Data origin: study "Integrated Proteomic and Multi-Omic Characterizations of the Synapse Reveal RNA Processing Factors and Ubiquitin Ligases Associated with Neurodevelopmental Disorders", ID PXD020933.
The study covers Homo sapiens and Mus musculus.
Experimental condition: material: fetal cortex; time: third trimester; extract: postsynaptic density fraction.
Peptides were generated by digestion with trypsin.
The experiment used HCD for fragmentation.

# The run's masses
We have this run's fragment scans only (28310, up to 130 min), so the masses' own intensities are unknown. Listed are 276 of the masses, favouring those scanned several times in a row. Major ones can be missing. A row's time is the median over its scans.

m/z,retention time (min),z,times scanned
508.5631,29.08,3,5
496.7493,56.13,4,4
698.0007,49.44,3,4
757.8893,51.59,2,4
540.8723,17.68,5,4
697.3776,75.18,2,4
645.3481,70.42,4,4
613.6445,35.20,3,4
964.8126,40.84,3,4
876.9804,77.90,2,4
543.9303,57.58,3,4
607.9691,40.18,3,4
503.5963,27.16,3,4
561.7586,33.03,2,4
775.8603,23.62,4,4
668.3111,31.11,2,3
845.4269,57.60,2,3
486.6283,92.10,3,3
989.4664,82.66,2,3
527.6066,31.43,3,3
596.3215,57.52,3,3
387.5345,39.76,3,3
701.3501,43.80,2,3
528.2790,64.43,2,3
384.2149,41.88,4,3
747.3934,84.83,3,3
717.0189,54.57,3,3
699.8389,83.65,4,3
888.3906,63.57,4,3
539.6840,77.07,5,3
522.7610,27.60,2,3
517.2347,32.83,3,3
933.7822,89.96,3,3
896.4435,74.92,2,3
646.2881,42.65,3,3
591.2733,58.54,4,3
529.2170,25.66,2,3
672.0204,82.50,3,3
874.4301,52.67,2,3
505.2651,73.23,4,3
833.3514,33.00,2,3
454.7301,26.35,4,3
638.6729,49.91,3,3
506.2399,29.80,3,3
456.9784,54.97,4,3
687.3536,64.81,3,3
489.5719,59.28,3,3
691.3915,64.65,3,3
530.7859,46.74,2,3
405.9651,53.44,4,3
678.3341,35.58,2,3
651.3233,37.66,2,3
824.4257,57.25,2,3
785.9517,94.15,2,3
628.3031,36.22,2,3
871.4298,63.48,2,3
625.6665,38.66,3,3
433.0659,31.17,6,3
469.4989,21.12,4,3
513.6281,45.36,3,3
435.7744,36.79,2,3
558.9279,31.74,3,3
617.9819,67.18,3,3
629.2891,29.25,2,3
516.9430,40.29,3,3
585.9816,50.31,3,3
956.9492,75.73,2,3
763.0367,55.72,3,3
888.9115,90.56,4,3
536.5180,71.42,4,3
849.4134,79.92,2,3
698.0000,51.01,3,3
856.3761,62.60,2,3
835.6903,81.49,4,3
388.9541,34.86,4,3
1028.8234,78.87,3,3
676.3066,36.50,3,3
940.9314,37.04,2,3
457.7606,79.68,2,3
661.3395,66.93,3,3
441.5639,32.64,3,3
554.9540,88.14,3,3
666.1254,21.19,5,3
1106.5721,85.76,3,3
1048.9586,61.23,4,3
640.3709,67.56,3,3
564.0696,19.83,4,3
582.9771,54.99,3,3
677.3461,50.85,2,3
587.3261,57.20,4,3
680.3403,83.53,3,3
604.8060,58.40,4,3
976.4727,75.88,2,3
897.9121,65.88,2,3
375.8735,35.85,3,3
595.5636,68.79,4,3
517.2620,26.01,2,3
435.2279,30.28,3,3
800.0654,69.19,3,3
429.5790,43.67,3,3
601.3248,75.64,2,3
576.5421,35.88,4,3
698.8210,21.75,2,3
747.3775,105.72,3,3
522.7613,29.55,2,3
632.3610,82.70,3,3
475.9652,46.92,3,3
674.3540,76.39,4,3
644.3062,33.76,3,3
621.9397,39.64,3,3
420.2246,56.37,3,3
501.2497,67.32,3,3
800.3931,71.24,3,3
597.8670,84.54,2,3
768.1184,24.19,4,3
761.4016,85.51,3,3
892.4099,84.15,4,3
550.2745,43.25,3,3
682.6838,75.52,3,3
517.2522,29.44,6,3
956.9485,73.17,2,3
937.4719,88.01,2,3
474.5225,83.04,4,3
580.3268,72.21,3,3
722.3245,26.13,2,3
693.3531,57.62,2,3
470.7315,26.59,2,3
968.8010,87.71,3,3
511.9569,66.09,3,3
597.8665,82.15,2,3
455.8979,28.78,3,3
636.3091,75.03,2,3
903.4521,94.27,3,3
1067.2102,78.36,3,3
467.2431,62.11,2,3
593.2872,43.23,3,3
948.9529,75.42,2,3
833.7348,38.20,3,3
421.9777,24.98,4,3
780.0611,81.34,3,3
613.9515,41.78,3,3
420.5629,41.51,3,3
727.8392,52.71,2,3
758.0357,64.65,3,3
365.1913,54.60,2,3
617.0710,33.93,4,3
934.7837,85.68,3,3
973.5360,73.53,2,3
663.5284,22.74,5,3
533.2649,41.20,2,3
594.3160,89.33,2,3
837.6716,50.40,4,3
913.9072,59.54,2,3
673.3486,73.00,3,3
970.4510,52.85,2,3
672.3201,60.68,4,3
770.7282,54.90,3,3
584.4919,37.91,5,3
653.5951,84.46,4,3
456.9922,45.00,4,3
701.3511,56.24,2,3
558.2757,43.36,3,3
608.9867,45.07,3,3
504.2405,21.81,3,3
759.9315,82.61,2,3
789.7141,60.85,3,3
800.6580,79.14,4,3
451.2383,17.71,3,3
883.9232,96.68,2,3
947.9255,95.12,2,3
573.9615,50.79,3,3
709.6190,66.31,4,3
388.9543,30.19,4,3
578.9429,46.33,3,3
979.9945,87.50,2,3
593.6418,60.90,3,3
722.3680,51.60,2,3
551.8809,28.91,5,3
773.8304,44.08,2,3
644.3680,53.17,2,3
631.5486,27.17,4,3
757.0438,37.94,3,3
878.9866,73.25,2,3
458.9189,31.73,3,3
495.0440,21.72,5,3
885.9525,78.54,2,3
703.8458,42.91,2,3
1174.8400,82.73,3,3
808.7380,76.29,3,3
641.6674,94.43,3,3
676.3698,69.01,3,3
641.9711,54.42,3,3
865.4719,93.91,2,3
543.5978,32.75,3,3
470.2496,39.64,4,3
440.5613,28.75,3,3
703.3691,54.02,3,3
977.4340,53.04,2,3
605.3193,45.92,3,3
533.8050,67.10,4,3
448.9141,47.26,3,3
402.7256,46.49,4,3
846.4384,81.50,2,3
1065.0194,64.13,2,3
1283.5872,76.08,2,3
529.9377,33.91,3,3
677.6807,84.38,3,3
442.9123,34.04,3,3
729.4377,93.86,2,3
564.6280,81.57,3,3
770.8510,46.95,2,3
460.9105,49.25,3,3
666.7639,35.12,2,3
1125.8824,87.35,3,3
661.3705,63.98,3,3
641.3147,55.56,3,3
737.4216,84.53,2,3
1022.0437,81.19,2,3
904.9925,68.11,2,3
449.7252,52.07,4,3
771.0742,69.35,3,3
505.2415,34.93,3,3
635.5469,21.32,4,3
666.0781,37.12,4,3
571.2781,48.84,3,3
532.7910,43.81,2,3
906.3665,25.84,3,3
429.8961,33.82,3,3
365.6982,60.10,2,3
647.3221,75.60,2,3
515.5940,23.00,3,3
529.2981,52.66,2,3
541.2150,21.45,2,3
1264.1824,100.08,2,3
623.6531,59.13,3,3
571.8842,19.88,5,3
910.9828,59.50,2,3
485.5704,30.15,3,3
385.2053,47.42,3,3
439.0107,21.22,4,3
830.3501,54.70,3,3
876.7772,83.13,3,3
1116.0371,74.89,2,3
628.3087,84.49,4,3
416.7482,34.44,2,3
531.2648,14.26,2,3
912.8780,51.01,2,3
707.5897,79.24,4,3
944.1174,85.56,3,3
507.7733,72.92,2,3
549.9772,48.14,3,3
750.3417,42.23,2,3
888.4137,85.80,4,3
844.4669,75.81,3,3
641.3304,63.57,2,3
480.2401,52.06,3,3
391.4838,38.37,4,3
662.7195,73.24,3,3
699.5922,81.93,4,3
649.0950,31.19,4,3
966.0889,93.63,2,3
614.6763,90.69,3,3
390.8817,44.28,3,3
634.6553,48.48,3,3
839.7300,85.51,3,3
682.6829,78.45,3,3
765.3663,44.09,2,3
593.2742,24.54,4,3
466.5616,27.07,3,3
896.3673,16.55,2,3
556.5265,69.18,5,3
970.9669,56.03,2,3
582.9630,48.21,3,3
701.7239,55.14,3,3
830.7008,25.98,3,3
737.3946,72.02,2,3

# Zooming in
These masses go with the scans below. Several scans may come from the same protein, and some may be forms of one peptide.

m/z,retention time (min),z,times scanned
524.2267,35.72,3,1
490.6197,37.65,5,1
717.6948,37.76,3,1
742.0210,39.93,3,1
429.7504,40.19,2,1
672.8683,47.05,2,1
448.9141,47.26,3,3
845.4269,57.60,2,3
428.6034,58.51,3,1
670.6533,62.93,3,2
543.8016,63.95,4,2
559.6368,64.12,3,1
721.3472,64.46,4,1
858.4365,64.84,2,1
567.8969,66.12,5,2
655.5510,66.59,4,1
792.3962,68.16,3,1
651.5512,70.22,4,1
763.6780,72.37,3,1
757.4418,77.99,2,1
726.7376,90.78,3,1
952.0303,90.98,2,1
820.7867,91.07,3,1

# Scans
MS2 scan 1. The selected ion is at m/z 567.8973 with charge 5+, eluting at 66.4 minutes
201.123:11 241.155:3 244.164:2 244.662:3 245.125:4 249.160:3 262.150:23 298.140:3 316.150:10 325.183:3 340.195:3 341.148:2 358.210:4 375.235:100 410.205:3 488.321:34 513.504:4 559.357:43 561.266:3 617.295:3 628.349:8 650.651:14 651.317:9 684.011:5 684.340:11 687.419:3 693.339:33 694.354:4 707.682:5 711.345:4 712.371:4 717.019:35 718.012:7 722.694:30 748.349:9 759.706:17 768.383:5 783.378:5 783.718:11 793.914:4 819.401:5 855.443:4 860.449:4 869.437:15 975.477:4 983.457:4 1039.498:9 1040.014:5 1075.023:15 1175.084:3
Rank 1: LSDLQKEAEKLESEHPDQAQAILSR - 90%
From: Spectrin beta chain, non-erythrocytic 1 (SPTBN1, Q01082)
Peak annotations: 262.150 = y2; 375.235 = y3; 488.321 = y4; 244.662 = y4 2+; 559.357 = y5; 687.419 = y6; 201.123 = b2; 316.150 = b3; 628.349 = b11 2+; 869.437 = b15 2+; 975.477 = b17 2+; 650.651 = b17 3+; 1039.498 = b18 2+; 693.339 = b18 3+; 1075.023 = b19 2+; 717.019 = b19 3+; 759.706 = b20 3+; 783.378 = b21 3+; 245.125 = y2-NH3; 358.210 = y3-NH3; 298.140 = b3-H2O; 341.148 = int. PDQ; 783.718 = b21 3+ M+1

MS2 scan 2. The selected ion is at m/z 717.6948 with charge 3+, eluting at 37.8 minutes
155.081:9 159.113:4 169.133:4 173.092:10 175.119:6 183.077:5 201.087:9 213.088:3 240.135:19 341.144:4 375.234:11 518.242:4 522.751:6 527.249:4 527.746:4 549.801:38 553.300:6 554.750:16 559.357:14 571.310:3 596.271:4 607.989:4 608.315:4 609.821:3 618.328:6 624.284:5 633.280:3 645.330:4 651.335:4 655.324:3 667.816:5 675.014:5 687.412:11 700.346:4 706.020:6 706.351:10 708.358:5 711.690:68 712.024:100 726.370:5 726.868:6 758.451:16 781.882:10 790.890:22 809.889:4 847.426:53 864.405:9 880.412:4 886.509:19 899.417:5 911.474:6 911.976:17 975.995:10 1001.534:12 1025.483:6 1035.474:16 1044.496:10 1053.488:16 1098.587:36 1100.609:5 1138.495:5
Compared with scan 1, this peptide measures about 684.39 Da lighter. The peaks in common include scan 1's y3, y5 and y6. Moved by the same mass, divided by the ion's charge: that scan's b15 2+ to 527.249 (b9 2+ here), b17 2+ to 633.280 (b11 2+ here).
Rank 1: EAEKLESEHPDQAQAILSR - 99%
From: Spectrin beta chain, non-erythrocytic 1 (SPTBN1, Q01082)
Peak annotations: 175.119 = y1; 375.234 = y3; 559.357 = y5; 687.412 = y6; 758.451 = y7; 886.509 = y8; 1001.534 = y9; 1098.587 = y10; 549.801 = y10 2+; 618.328 = y11 2+; 726.370 = y13 2+; 790.890 = y14 2+; 847.426 = y15 2+; 911.474 = y16 2+; 607.989 = y16 3+; 975.995 = y17 2+; 201.087 = b2; 571.310 = b5; 700.346 = b6; 1053.488 = b9; 527.249 = b9 2+; 633.280 = b11 2+; 609.821 = y11-NH3 2+; 781.882 = y14-H2O 2+; 183.077 = b2-H2O; 553.300 = b5-H2O; 1035.474 = b9-H2O; 518.242 = b9-H2O 2+; 624.284 = b11-H2O 2+; 880.412 = b16-NH3 2+; 173.092 = a2; 1025.483 = a9; 711.690 = precursor-H2O 3+; 712.024 = precursor-NH3 3+; 213.088 = int. PD; 341.144 = int. PDQ; 527.746 = b9 2+ M+1; 726.868 = y13 2+ M+1

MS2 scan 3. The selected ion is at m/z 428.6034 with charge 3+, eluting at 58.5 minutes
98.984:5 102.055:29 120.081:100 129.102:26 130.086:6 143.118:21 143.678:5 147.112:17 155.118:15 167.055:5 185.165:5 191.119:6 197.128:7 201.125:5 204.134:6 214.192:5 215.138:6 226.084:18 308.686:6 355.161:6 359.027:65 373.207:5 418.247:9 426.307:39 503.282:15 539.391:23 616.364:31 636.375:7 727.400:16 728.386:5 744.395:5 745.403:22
Rank 1: KILAIELENLK - 99%
From: Shootin-1 (SHTN1, A0MZ66)
Peak annotations: 147.112 = y1; 503.282 = y4; 616.364 = y5; 308.686 = y5 2+; 745.403 = y6; 373.207 = y6 2+; 426.307 = b4; 539.391 = b5; 129.102 = y1-H2O; 130.086 = y1-NH3; 727.400 = y6-H2O; 728.386 = y6-NH3; 214.192 = a2; 102.055 = imm. E

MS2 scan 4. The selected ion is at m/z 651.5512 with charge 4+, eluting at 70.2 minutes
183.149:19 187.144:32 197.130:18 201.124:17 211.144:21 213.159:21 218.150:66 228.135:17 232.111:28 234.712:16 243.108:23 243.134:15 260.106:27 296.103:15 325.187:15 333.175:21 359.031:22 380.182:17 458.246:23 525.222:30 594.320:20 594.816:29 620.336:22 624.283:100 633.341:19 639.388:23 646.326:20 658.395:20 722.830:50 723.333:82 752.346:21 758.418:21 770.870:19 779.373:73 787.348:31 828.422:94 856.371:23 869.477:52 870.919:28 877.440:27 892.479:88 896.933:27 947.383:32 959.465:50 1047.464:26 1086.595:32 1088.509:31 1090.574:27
Rank 1: SWHNVYC(cam)VINNQEMGFYKDAK - 99%
From: Spectrin beta chain, non-erythrocytic 1 (SPTBN1, Q01082)
Peak annotations: 218.150 = y2; 333.175 = y3; 828.422 = y7; 959.465 = y8; 1088.509 = y9; 722.830 = y12 2+; 779.373 = y13 2+; 525.222 = b4; 624.283 = b5; 787.348 = b6; 947.383 = b7; 201.124 = y2-NH3; 723.333 = y12 2+ M+1

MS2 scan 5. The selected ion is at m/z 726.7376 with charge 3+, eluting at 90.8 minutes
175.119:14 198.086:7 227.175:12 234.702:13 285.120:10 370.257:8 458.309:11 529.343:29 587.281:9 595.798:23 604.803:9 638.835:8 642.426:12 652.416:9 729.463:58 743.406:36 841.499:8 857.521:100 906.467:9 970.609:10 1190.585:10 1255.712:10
Rank 1: (fo)-QYKPVVYSNTIQSLAAIVR - 85%
From: Guanine nucleotide-binding protein G(o) subunit alpha (GNAO1, P09471)
Peak annotations: 175.119 = y1; 458.309 = y4; 529.343 = y5; 642.426 = y6; 729.463 = y7; 857.521 = y8; 970.609 = y9; 743.406 = b6; 906.467 = b7; 604.803 = b10 2+; 1255.712 = y12-NH3; 1190.585 = b10-H2O; 595.798 = b10-H2O 2+

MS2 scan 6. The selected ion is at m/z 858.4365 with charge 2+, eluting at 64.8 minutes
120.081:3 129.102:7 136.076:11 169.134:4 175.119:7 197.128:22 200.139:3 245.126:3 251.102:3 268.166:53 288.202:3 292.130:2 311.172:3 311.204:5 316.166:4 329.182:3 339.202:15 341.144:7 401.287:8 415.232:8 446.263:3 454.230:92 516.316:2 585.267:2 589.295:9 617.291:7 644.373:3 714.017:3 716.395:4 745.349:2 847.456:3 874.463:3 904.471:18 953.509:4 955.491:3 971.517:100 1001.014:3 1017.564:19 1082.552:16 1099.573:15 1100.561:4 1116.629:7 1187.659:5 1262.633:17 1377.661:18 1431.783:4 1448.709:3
Rank 1: (+26)-IGAADYQPTEQDILR - 90%
From: Guanine nucleotide-binding protein G(o) subunit alpha (GNAO1, P09471)
Peak annotations: 175.119 = y1; 288.202 = y2; 401.287 = y3; 516.316 = y4; 644.373 = y5; 874.463 = y7; 971.517 = y8; 1099.573 = y9; 1262.633 = y10; 1377.661 = y11; 1448.709 = y12; 197.128 = b2; 268.166 = b3; 339.202 = b4; 454.230 = b5; 617.291 = b6; 745.349 = b7; 953.509 = y8-H2O; 1082.552 = y9-NH3; 169.134 = a2; 589.295 = a6; 292.130 = int. YQ; 136.076 = imm. Y

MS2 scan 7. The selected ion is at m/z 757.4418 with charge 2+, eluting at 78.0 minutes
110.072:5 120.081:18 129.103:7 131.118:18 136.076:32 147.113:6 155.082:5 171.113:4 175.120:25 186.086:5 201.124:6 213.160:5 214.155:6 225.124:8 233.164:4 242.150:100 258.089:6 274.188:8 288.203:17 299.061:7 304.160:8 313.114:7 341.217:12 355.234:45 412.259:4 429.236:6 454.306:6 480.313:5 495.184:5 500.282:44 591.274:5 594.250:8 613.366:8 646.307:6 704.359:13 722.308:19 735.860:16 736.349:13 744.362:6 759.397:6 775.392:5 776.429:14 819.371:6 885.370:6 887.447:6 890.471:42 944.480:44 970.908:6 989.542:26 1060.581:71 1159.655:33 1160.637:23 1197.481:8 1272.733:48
Rank 1: IQLVAVNYIPEVR - 99%
From: Dynactin subunit 4 (DCTN4, Q9UJW0)
Peak annotations: 175.120 = y1; 274.188 = y2; 500.282 = y4; 613.366 = y5; 776.429 = y6; 890.471 = y7; 989.542 = y8; 1060.581 = y9; 1159.655 = y10; 1272.733 = y11; 242.150 = b2; 355.234 = b3; 454.306 = b4; 759.397 = y6-NH3; 225.124 = b2-NH3; 214.155 = a2; 171.113 = int. VA; 213.160 = int. LV; 341.217 = int. QLV; 412.259 = int. QLVA; 136.076 = imm. Y

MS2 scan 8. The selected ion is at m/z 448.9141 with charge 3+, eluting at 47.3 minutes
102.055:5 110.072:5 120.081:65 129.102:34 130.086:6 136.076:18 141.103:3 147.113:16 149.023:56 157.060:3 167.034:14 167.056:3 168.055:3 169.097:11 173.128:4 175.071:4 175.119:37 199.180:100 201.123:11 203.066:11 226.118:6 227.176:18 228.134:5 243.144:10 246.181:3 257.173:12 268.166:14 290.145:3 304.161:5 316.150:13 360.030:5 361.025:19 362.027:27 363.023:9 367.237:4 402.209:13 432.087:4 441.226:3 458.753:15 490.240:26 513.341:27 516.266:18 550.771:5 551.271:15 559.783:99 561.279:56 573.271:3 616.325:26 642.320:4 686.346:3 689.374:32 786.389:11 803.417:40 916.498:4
Rank 1: LISDINKAWER - 99%
From: Spectrin beta chain, non-erythrocytic 1 (SPTBN1, Q01082) (or a close relative)
Peak annotations: 175.119 = y1; 304.161 = y2; 490.240 = y3; 561.279 = y4; 689.374 = y5; 803.417 = y6; 402.209 = y6 2+; 916.498 = y7; 458.753 = y7 2+; 516.266 = y8 2+; 559.783 = y9 2+; 616.325 = y10 2+; 227.176 = b2; 786.389 = y6-NH3; 550.771 = y9-H2O 2+; 551.271 = y9-NH3 2+; 199.180 = a2; 173.128 = int. IS-CO; 175.071 = int. SD-CO; 201.123 = int. IS; 203.066 = int. SD; 228.134 = int. IN; 243.144 = int. NK; 316.150 = int. ISD; 102.055 = imm. E

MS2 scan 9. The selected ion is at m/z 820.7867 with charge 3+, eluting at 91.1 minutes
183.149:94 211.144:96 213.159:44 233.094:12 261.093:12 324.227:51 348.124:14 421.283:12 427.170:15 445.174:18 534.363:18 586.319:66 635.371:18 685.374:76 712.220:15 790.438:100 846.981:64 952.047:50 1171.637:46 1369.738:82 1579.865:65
Rank 1: MESPIPILPLPTPDAETEKLIR - 90%
From: Septin-5 (SEPTIN5, Q99719)
Peak annotations: 1171.637 = y10; 586.319 = y10 2+; 1369.738 = y12; 685.374 = y12 2+; 1579.865 = y14; 790.438 = y14 2+; 846.981 = y15 2+; 952.047 = y17 2+; 261.093 = b2; 348.124 = b3; 445.174 = b4; 427.170 = b4-H2O; 233.094 = a2; 183.149 = int. PI-CO; 211.144 = int. PI; 324.227 = int. IPI; 421.283 = int. PIPI; 534.363 = int. PIPIL

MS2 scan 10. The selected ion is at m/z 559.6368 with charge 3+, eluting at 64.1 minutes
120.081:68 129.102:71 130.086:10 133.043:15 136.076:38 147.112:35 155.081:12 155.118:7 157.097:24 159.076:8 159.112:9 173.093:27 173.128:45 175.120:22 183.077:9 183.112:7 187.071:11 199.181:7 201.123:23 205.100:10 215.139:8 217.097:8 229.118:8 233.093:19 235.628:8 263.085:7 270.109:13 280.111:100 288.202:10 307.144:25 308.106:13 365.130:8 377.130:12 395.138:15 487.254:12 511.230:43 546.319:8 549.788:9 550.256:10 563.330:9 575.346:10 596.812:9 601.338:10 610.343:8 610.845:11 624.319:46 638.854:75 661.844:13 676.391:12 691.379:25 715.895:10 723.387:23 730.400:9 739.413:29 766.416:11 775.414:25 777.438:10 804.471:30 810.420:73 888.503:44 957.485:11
Rank 1: EASLGEASKLQQFLR - 95%
From: Spectrin beta chain, non-erythrocytic 1 (SPTBN1, Q01082)
Peak annotations: 175.120 = y1; 288.202 = y2; 563.330 = y4; 804.471 = y6; 610.343 = y10 2+; 638.854 = y11 2+; 601.338 = y10-H2O 2+; 730.400 = y13-NH3 2+; 183.077 = b2-H2O; 270.109 = b3-H2O; 173.093 = a2; 120.081 = imm. F; 610.845 = y10 2+ M+1
Probably mixed in: C(cam)FSVLGFC(cam)K, charge 2, m/z 559.26; its peaks: 147.112 = y1; 307.144 = y2; 308.106 = b2; 395.138 = b3; 511.230 = y4; 624.319 = y5; 723.387 = y6; 810.420 = y7; 957.485 = y8

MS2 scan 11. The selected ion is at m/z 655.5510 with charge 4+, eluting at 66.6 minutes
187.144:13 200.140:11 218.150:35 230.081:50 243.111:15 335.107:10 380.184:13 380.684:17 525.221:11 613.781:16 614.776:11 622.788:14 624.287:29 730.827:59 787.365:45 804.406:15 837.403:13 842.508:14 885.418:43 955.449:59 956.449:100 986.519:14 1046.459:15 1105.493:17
Against scan 4, this peptide measures about 16.00 Da heavier. The peaks in common include that scan's b4, b5, b6 and y2. Moved by the same mass, divided by the ion's charge: scan 4's y12 2+ to 730.827.
Rank 1: SWHNVYC(cam)VINNQEM(ox)GFYKDAK - 90%
From: Spectrin beta chain, non-erythrocytic 1 (SPTBN1, Q01082)
Peak annotations: 218.150 = y2; 730.827 = y12 2+; 525.221 = b4; 624.287 = b5; 787.365 = b6; 1046.459 = b8; 200.140 = y2-H2O

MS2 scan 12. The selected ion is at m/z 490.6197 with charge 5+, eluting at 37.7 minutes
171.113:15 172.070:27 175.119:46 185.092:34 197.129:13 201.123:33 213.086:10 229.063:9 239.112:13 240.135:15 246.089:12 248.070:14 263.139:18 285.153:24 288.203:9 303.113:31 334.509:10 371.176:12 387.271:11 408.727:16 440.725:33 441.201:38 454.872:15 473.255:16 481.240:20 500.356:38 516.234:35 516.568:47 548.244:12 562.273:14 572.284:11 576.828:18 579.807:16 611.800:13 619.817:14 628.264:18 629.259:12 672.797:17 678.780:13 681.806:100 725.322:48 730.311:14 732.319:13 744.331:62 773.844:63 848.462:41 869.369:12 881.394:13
Rank 1: THM(ox)HDLKDVTC(cam)DVHYENYR - 90%
From: Septin-5 (SEPTIN5, Q99719)
Peak annotations: 175.119 = y1; 744.331 = y5; 881.394 = y6; 441.201 = y6 2+; 548.244 = y8 2+; 628.264 = y9 2+; 678.780 = y10 2+; 239.112 = b2

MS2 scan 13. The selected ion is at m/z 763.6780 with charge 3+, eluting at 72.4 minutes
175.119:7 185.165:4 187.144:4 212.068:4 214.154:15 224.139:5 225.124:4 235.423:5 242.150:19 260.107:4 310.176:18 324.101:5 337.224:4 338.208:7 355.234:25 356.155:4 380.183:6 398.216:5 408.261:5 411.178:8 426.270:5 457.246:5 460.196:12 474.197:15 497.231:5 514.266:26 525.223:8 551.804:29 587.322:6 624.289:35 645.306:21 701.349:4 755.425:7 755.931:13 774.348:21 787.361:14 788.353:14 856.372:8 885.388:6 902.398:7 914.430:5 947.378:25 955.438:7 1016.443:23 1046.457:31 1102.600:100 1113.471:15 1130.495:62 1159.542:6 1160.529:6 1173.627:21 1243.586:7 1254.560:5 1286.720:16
Relative to scan 4, this peptide measures about 314.16 Da lighter. Recurring here: scan 4's b4, b5, b6 and b7. Shifted by that mass: that scan's y7 to 514.266 (y4 here), y8 to 645.306 (y5 here), y9 to 774.348 (y6 here).
Rank 1: SWHNVYC(cam)VINNQEMGFYK - 99%
From: Spectrin beta chain, non-erythrocytic 1 (SPTBN1, Q01082)
Peak annotations: 310.176 = y2; 457.246 = y3; 514.266 = y4; 645.306 = y5; 774.348 = y6; 902.398 = y7; 1016.443 = y8; 1130.495 = y9; 1243.586 = y10; 411.178 = b3; 525.223 = b4; 624.289 = b5; 787.361 = b6; 947.378 = b7; 474.197 = b7 2+; 1046.457 = b8; 1159.542 = b9; 497.231 = y4-NH3; 885.388 = y7-NH3; 1113.471 = y9-NH3; 260.107 = int. C(cam)V; 324.101 = int. YC(cam)

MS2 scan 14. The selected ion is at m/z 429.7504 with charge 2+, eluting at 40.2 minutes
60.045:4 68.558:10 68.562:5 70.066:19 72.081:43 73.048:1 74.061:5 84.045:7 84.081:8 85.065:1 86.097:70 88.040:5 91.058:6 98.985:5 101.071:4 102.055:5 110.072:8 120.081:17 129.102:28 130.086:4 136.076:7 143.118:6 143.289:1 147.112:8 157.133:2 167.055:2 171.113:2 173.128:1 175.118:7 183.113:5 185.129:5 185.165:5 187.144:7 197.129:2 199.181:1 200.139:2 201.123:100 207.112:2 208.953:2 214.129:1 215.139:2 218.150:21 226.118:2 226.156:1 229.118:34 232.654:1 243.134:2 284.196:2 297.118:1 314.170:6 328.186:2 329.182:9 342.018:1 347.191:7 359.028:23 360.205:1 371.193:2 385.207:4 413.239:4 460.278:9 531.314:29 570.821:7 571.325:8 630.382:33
Rank 1: DLVAIEAK - 99%
From: Spectrin beta chain, non-erythrocytic 1 (SPTBN1, Q01082)
Peak annotations: 147.112 = y1; 218.150 = y2; 347.191 = y3; 460.278 = y4; 531.314 = y5; 630.382 = y6; 229.118 = b2; 328.186 = b3; 129.102 = y1-H2O; 130.086 = y1-NH3; 200.139 = y2-H2O; 329.182 = y3-H2O; 88.040 = a1; 201.123 = a2; 143.118 = int. VA-CO; 157.133 = int. AI-CO; 171.113 = int. VA; 185.129 = int. AI; 215.139 = int. IE-CO; 243.134 = int. IE; 284.196 = int. LVA; 314.170 = int. AIE; 385.207 = int. AIEA; 413.239 = int. VAIE; 72.081 = imm. V; 84.045 = imm. E-H2O; 84.081 = imm. K-NH3; 86.097 = imm. L/I; 102.055 = imm. E

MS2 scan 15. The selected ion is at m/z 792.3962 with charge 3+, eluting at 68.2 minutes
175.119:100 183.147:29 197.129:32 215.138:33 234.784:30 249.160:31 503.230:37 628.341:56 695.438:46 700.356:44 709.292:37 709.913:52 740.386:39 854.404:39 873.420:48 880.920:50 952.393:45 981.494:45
Rank 1: unknown

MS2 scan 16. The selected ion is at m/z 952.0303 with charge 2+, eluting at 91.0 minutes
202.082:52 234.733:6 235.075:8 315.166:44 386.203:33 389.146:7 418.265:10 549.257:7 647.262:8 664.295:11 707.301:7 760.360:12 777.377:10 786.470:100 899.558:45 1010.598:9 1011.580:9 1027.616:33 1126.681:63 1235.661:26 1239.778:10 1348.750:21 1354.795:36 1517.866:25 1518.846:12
Rank 1: SNLAYDIVQLPTGLTGIK - 99%
From: Heat shock 70 kDa protein 4 (HSPA4, P34932)
Peak annotations: 418.265 = y4; 786.470 = y8; 899.558 = y9; 1027.616 = y10; 1126.681 = y11; 1239.778 = y12; 1354.795 = y13; 1517.866 = y14; 202.082 = b2; 315.166 = b3; 386.203 = b4; 664.295 = b6; 777.377 = b7; 1010.598 = y10-NH3; 647.262 = b6-NH3; 760.360 = b7-NH3

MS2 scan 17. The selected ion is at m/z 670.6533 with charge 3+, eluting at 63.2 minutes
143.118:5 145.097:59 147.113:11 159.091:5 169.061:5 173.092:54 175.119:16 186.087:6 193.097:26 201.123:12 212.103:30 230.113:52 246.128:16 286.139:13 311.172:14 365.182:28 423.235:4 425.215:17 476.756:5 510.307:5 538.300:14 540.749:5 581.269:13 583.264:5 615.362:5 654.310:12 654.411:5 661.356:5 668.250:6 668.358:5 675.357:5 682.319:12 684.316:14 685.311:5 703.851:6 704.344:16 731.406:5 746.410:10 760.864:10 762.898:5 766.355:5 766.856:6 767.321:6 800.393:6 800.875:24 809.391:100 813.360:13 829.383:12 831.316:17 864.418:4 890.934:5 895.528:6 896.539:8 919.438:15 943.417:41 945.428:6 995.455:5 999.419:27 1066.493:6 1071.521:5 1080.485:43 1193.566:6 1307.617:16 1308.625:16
Rank 1: TAGYPNVNIHNFTTSW(diox)R - 85%
From: Spectrin beta chain, non-erythrocytic 1 (SPTBN1, Q01082)
Peak annotations: 175.119 = y1; 581.269 = y4; 682.319 = y5; 829.383 = y6; 943.417 = y7; 1080.485 = y8; 540.749 = y8 2+; 1193.566 = y9; 1307.617 = y10; 654.310 = y10 2+; 703.851 = y11 2+; 760.864 = y12 2+; 890.934 = y14 2+; 919.438 = y15 2+; 173.092 = b2; 230.113 = b3; 809.391 = b15 2+; 212.103 = b3-H2O; 800.393 = b15-H2O 2+; 800.875 = b15-NH3 2+; 145.097 = a2; 311.172 = int. PNV; 425.215 = int. PNVN; 538.300 = int. PNVNI; 675.357 = int. PNVNIH; 159.091 = imm. W; 1308.625 = y10 M+1

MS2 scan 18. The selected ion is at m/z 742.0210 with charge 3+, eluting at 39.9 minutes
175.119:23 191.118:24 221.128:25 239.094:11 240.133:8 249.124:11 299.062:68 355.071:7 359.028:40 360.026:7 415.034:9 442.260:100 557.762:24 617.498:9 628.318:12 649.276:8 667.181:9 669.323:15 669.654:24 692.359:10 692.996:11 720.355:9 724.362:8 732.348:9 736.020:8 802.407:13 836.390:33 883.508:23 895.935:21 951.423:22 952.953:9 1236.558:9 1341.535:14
Rank 1: FATDGEGYKPC(cam)DPQVIRDR - 90%
From: Spectrin beta chain, non-erythrocytic 1 (SPTBN1, Q01082)
Peak annotations: 175.119 = y1; 883.508 = y7; 442.260 = y7 2+; 628.318 = y10 2+; 692.359 = y11 2+; 802.407 = y13 2+; 952.953 = y16 2+; 669.323 = y17 3+; 692.996 = y18 3+; 1341.535 = b12; 951.423 = b9-H2O; 191.118 = a2; 736.020 = precursor-H2O 3+; 669.654 = y17 3+ M+1

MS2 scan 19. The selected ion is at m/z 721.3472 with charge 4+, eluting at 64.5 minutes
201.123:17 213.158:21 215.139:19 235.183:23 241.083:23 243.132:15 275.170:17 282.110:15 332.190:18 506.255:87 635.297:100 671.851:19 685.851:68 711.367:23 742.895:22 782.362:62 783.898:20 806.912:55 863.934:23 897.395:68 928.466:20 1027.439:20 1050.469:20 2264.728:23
Rank 1: not identified

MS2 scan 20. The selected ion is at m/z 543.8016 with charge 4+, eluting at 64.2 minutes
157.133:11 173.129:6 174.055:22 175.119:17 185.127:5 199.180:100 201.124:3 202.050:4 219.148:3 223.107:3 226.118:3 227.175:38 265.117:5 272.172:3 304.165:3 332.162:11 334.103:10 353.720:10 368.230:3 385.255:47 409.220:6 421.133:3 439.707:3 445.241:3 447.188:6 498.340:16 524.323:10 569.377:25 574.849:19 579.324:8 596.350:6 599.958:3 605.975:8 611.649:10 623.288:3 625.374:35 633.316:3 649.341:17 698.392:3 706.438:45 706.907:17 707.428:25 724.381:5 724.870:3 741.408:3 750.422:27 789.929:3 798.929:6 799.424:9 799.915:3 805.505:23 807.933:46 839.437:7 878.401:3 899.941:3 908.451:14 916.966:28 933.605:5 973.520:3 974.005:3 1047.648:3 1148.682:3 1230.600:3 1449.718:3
Rank 1: LIIWDSYTTNKMHAIPLR - 90%
From: Guanine nucleotide-binding protein subunit beta-4 (GNB4, Q9HAV0)
Peak annotations: 175.119 = y1; 385.255 = y3; 498.340 = y4; 569.377 = y5; 706.438 = y6; 353.720 = y6 2+; 916.966 = y15 2+; 611.649 = y15 3+; 649.341 = y16 3+; 227.175 = b2; 368.230 = y3-NH3; 908.451 = y15-NH3 2+; 1449.718 = b12-NH3; 724.870 = b12-H2O 2+; 199.180 = a2; 157.133 = int. AI-CO; 185.127 = int. AI; 265.117 = int. YT; 445.241 = int. TTNK

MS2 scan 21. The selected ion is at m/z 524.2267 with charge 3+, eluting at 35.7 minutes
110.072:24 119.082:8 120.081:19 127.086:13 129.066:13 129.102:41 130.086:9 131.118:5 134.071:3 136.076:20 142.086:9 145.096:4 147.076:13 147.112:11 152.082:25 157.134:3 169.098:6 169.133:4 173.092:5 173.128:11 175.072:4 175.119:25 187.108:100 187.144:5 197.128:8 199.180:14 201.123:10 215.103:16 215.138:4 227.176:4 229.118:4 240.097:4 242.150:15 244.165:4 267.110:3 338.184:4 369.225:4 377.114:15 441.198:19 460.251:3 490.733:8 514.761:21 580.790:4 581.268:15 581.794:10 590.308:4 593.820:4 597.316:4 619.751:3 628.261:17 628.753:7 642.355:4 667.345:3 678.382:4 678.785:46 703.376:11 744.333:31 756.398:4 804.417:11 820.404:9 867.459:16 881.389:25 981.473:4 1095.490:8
Relative to scan 12, the neutral mass is about 878.40 Da lighter. The peaks in common include that scan's y1, y5, y6, y6 2+, y9 2+ and y10 2+.
Rank 1: DVTC(cam)DVHYENYR - 99%
From: Septin-5 (SEPTIN5, Q99719)
Peak annotations: 175.119 = y1; 338.184 = y2; 581.268 = y4; 744.333 = y5; 881.389 = y6; 441.198 = y6 2+; 490.733 = y7 2+; 1095.490 = y8; 628.261 = y9 2+; 678.785 = y10 2+; 215.103 = b2; 619.751 = y9-NH3 2+; 187.108 = a2; 173.128 = int. VT-CO; 201.123 = int. VT; 377.114 = int. TC(cam)D; 110.072 = imm. H; 136.076 = imm. Y

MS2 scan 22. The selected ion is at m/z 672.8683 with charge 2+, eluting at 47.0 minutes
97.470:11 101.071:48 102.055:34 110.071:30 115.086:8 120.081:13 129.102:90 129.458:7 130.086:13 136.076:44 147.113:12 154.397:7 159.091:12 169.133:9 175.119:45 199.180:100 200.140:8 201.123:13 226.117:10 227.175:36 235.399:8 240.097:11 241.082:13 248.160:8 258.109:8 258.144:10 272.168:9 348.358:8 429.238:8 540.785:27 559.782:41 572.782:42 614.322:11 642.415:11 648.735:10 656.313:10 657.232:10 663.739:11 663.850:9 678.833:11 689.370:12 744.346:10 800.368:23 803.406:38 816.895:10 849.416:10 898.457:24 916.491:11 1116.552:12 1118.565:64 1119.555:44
Same neutral mass as scan 8, in a different charge state and at about the same time. The peaks in common include scan 8's b2, y1, y5, y6, y7 and y9 2+.
Rank 1: LISDINKAWER - 99%
From: Spectrin beta chain, non-erythrocytic 1 (SPTBN1, Q01082) (or a close relative)
Peak annotations: 175.119 = y1; 689.370 = y5; 803.406 = y6; 916.491 = y7; 1118.565 = y9; 559.782 = y9 2+; 227.175 = b2; 429.238 = b4; 199.180 = a2; 663.850 = precursor-H2O 2+; 102.055 = imm. E; 159.091 = imm. W

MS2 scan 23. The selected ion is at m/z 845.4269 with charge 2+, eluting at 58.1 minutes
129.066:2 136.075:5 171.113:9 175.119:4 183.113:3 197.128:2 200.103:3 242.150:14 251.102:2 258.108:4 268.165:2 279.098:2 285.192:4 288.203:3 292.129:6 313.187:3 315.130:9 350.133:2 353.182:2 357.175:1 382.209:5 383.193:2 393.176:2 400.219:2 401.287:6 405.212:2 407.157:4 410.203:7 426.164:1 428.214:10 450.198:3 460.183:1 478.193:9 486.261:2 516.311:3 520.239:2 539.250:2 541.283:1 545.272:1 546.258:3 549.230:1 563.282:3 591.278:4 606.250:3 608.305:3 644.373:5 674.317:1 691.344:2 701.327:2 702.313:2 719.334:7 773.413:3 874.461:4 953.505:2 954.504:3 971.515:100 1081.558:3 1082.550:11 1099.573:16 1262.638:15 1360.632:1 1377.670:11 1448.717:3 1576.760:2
Against scan 6, this peptide measures about 26.02 Da lighter. The peaks in common include that scan's y3, y4, y5, y7, y8, y9, y10 and y11. Moved by the same mass: that scan's b2 to 171.113, b3 to 242.150, b4 to 313.187, b5 to 428.214, b6 to 591.278.
Rank 1: IGAADYQPTEQDILR - 99%
From: Guanine nucleotide-binding protein G(o) subunit alpha (GNAO1, P09471)
Peak annotations: 175.119 = y1; 288.203 = y2; 401.287 = y3; 516.311 = y4; 644.373 = y5; 773.413 = y6; 874.461 = y7; 971.515 = y8; 486.261 = y8 2+; 1099.573 = y9; 1262.638 = y10; 1377.670 = y11; 1576.760 = y14; 171.113 = b2; 242.150 = b3; 313.187 = b4; 428.214 = b5; 591.278 = b6; 719.334 = b7; 953.505 = y8-H2O; 1081.558 = y9-H2O; 1082.550 = y9-NH3; 541.283 = y9-H2O 2+; 1360.632 = y11-NH3; 410.203 = b5-H2O; 701.327 = b7-H2O; 702.313 = b7-NH3; 285.192 = a4; 400.219 = a5; 563.282 = a6; 691.344 = a7; 129.066 = int. GA; 200.103 = int. GAA; 251.102 = int. DY-CO; 258.108 = int. EQ; 279.098 = int. DY; 292.129 = int. YQ; 315.130 = int. GAAD; 350.133 = int. ADY; 357.175 = int. QDI; 407.157 = int. DYQ; 478.193 = int. ADYQ; 136.075 = imm. Y

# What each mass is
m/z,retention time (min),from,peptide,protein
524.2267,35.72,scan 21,DVTC(cam)DVHYENYR,SEPTIN5
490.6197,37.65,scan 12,THM(ox)HDLKDVTC(cam)DVHYENYR,SEPTIN5
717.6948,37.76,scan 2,EAEKLESEHPDQAQAILSR,SPTBN1
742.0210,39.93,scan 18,FATDGEGYKPC(cam)DPQVIRDR,SPTBN1
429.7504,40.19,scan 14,DLVAIEAK,SPTBN1
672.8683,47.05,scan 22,LISDINKAWER,SPTBN1 (or a close relative)
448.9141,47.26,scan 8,LISDINKAWER,SPTBN1 (or a close relative)
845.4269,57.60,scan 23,IGAADYQPTEQDILR,GNAO1
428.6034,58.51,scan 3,KILAIELENLK,SHTN1
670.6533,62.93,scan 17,TAGYPNVNIHNFTTSW(diox)R,SPTBN1
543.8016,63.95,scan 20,LIIWDSYTTNKMHAIPLR,GNB4
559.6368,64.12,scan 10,EASLGEASKLQQFLR,SPTBN1
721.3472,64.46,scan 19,no label,-
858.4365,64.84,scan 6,(+26)-IGAADYQPTEQDILR,GNAO1
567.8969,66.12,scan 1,LSDLQKEAEKLESEHPDQAQAILSR,SPTBN1
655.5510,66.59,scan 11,SWHNVYC(cam)VINNQEM(ox)GFYKDAK,SPTBN1
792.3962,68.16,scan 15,no label,-
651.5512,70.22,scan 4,SWHNVYC(cam)VINNQEMGFYKDAK,SPTBN1
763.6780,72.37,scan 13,SWHNVYC(cam)VINNQEMGFYK,SPTBN1
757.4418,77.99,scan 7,IQLVAVNYIPEVR,DCTN4
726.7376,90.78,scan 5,(fo)-QYKPVVYSNTIQSLAAIVR,GNAO1
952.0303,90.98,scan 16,SNLAYDIVQLPTGLTGIK,HSPA4
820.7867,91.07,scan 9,MESPIPILPLPTPDAETEKLIR,SEPTIN5

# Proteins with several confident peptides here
- Scans 1, 2, 4, 8, 10, 11, 13, 14, 17, 18 and 22: 9 peptides of Spectrin beta chain, non-erythrocytic 1 (SPTBN1, Q01082). These scans cover residues 187-203, 388-398, 594-612, 1004-1036, 1055-1069 and 2221-2241 of its 2364 residues. 1 of the peptides could also come from a close relative.
- Scans 5, 6 and 23: 2 peptides of Guanine nucleotide-binding protein G(o) subunit alpha (GNAO1, P09471). These scans cover residues 68-86 and 163-177 of its 354 residues.
- Scans 9, 12 and 21: 3 peptides of Septin-5 (SEPTIN5, Q99719). These scans cover residues 290-308 and 325-346 of its 369 residues.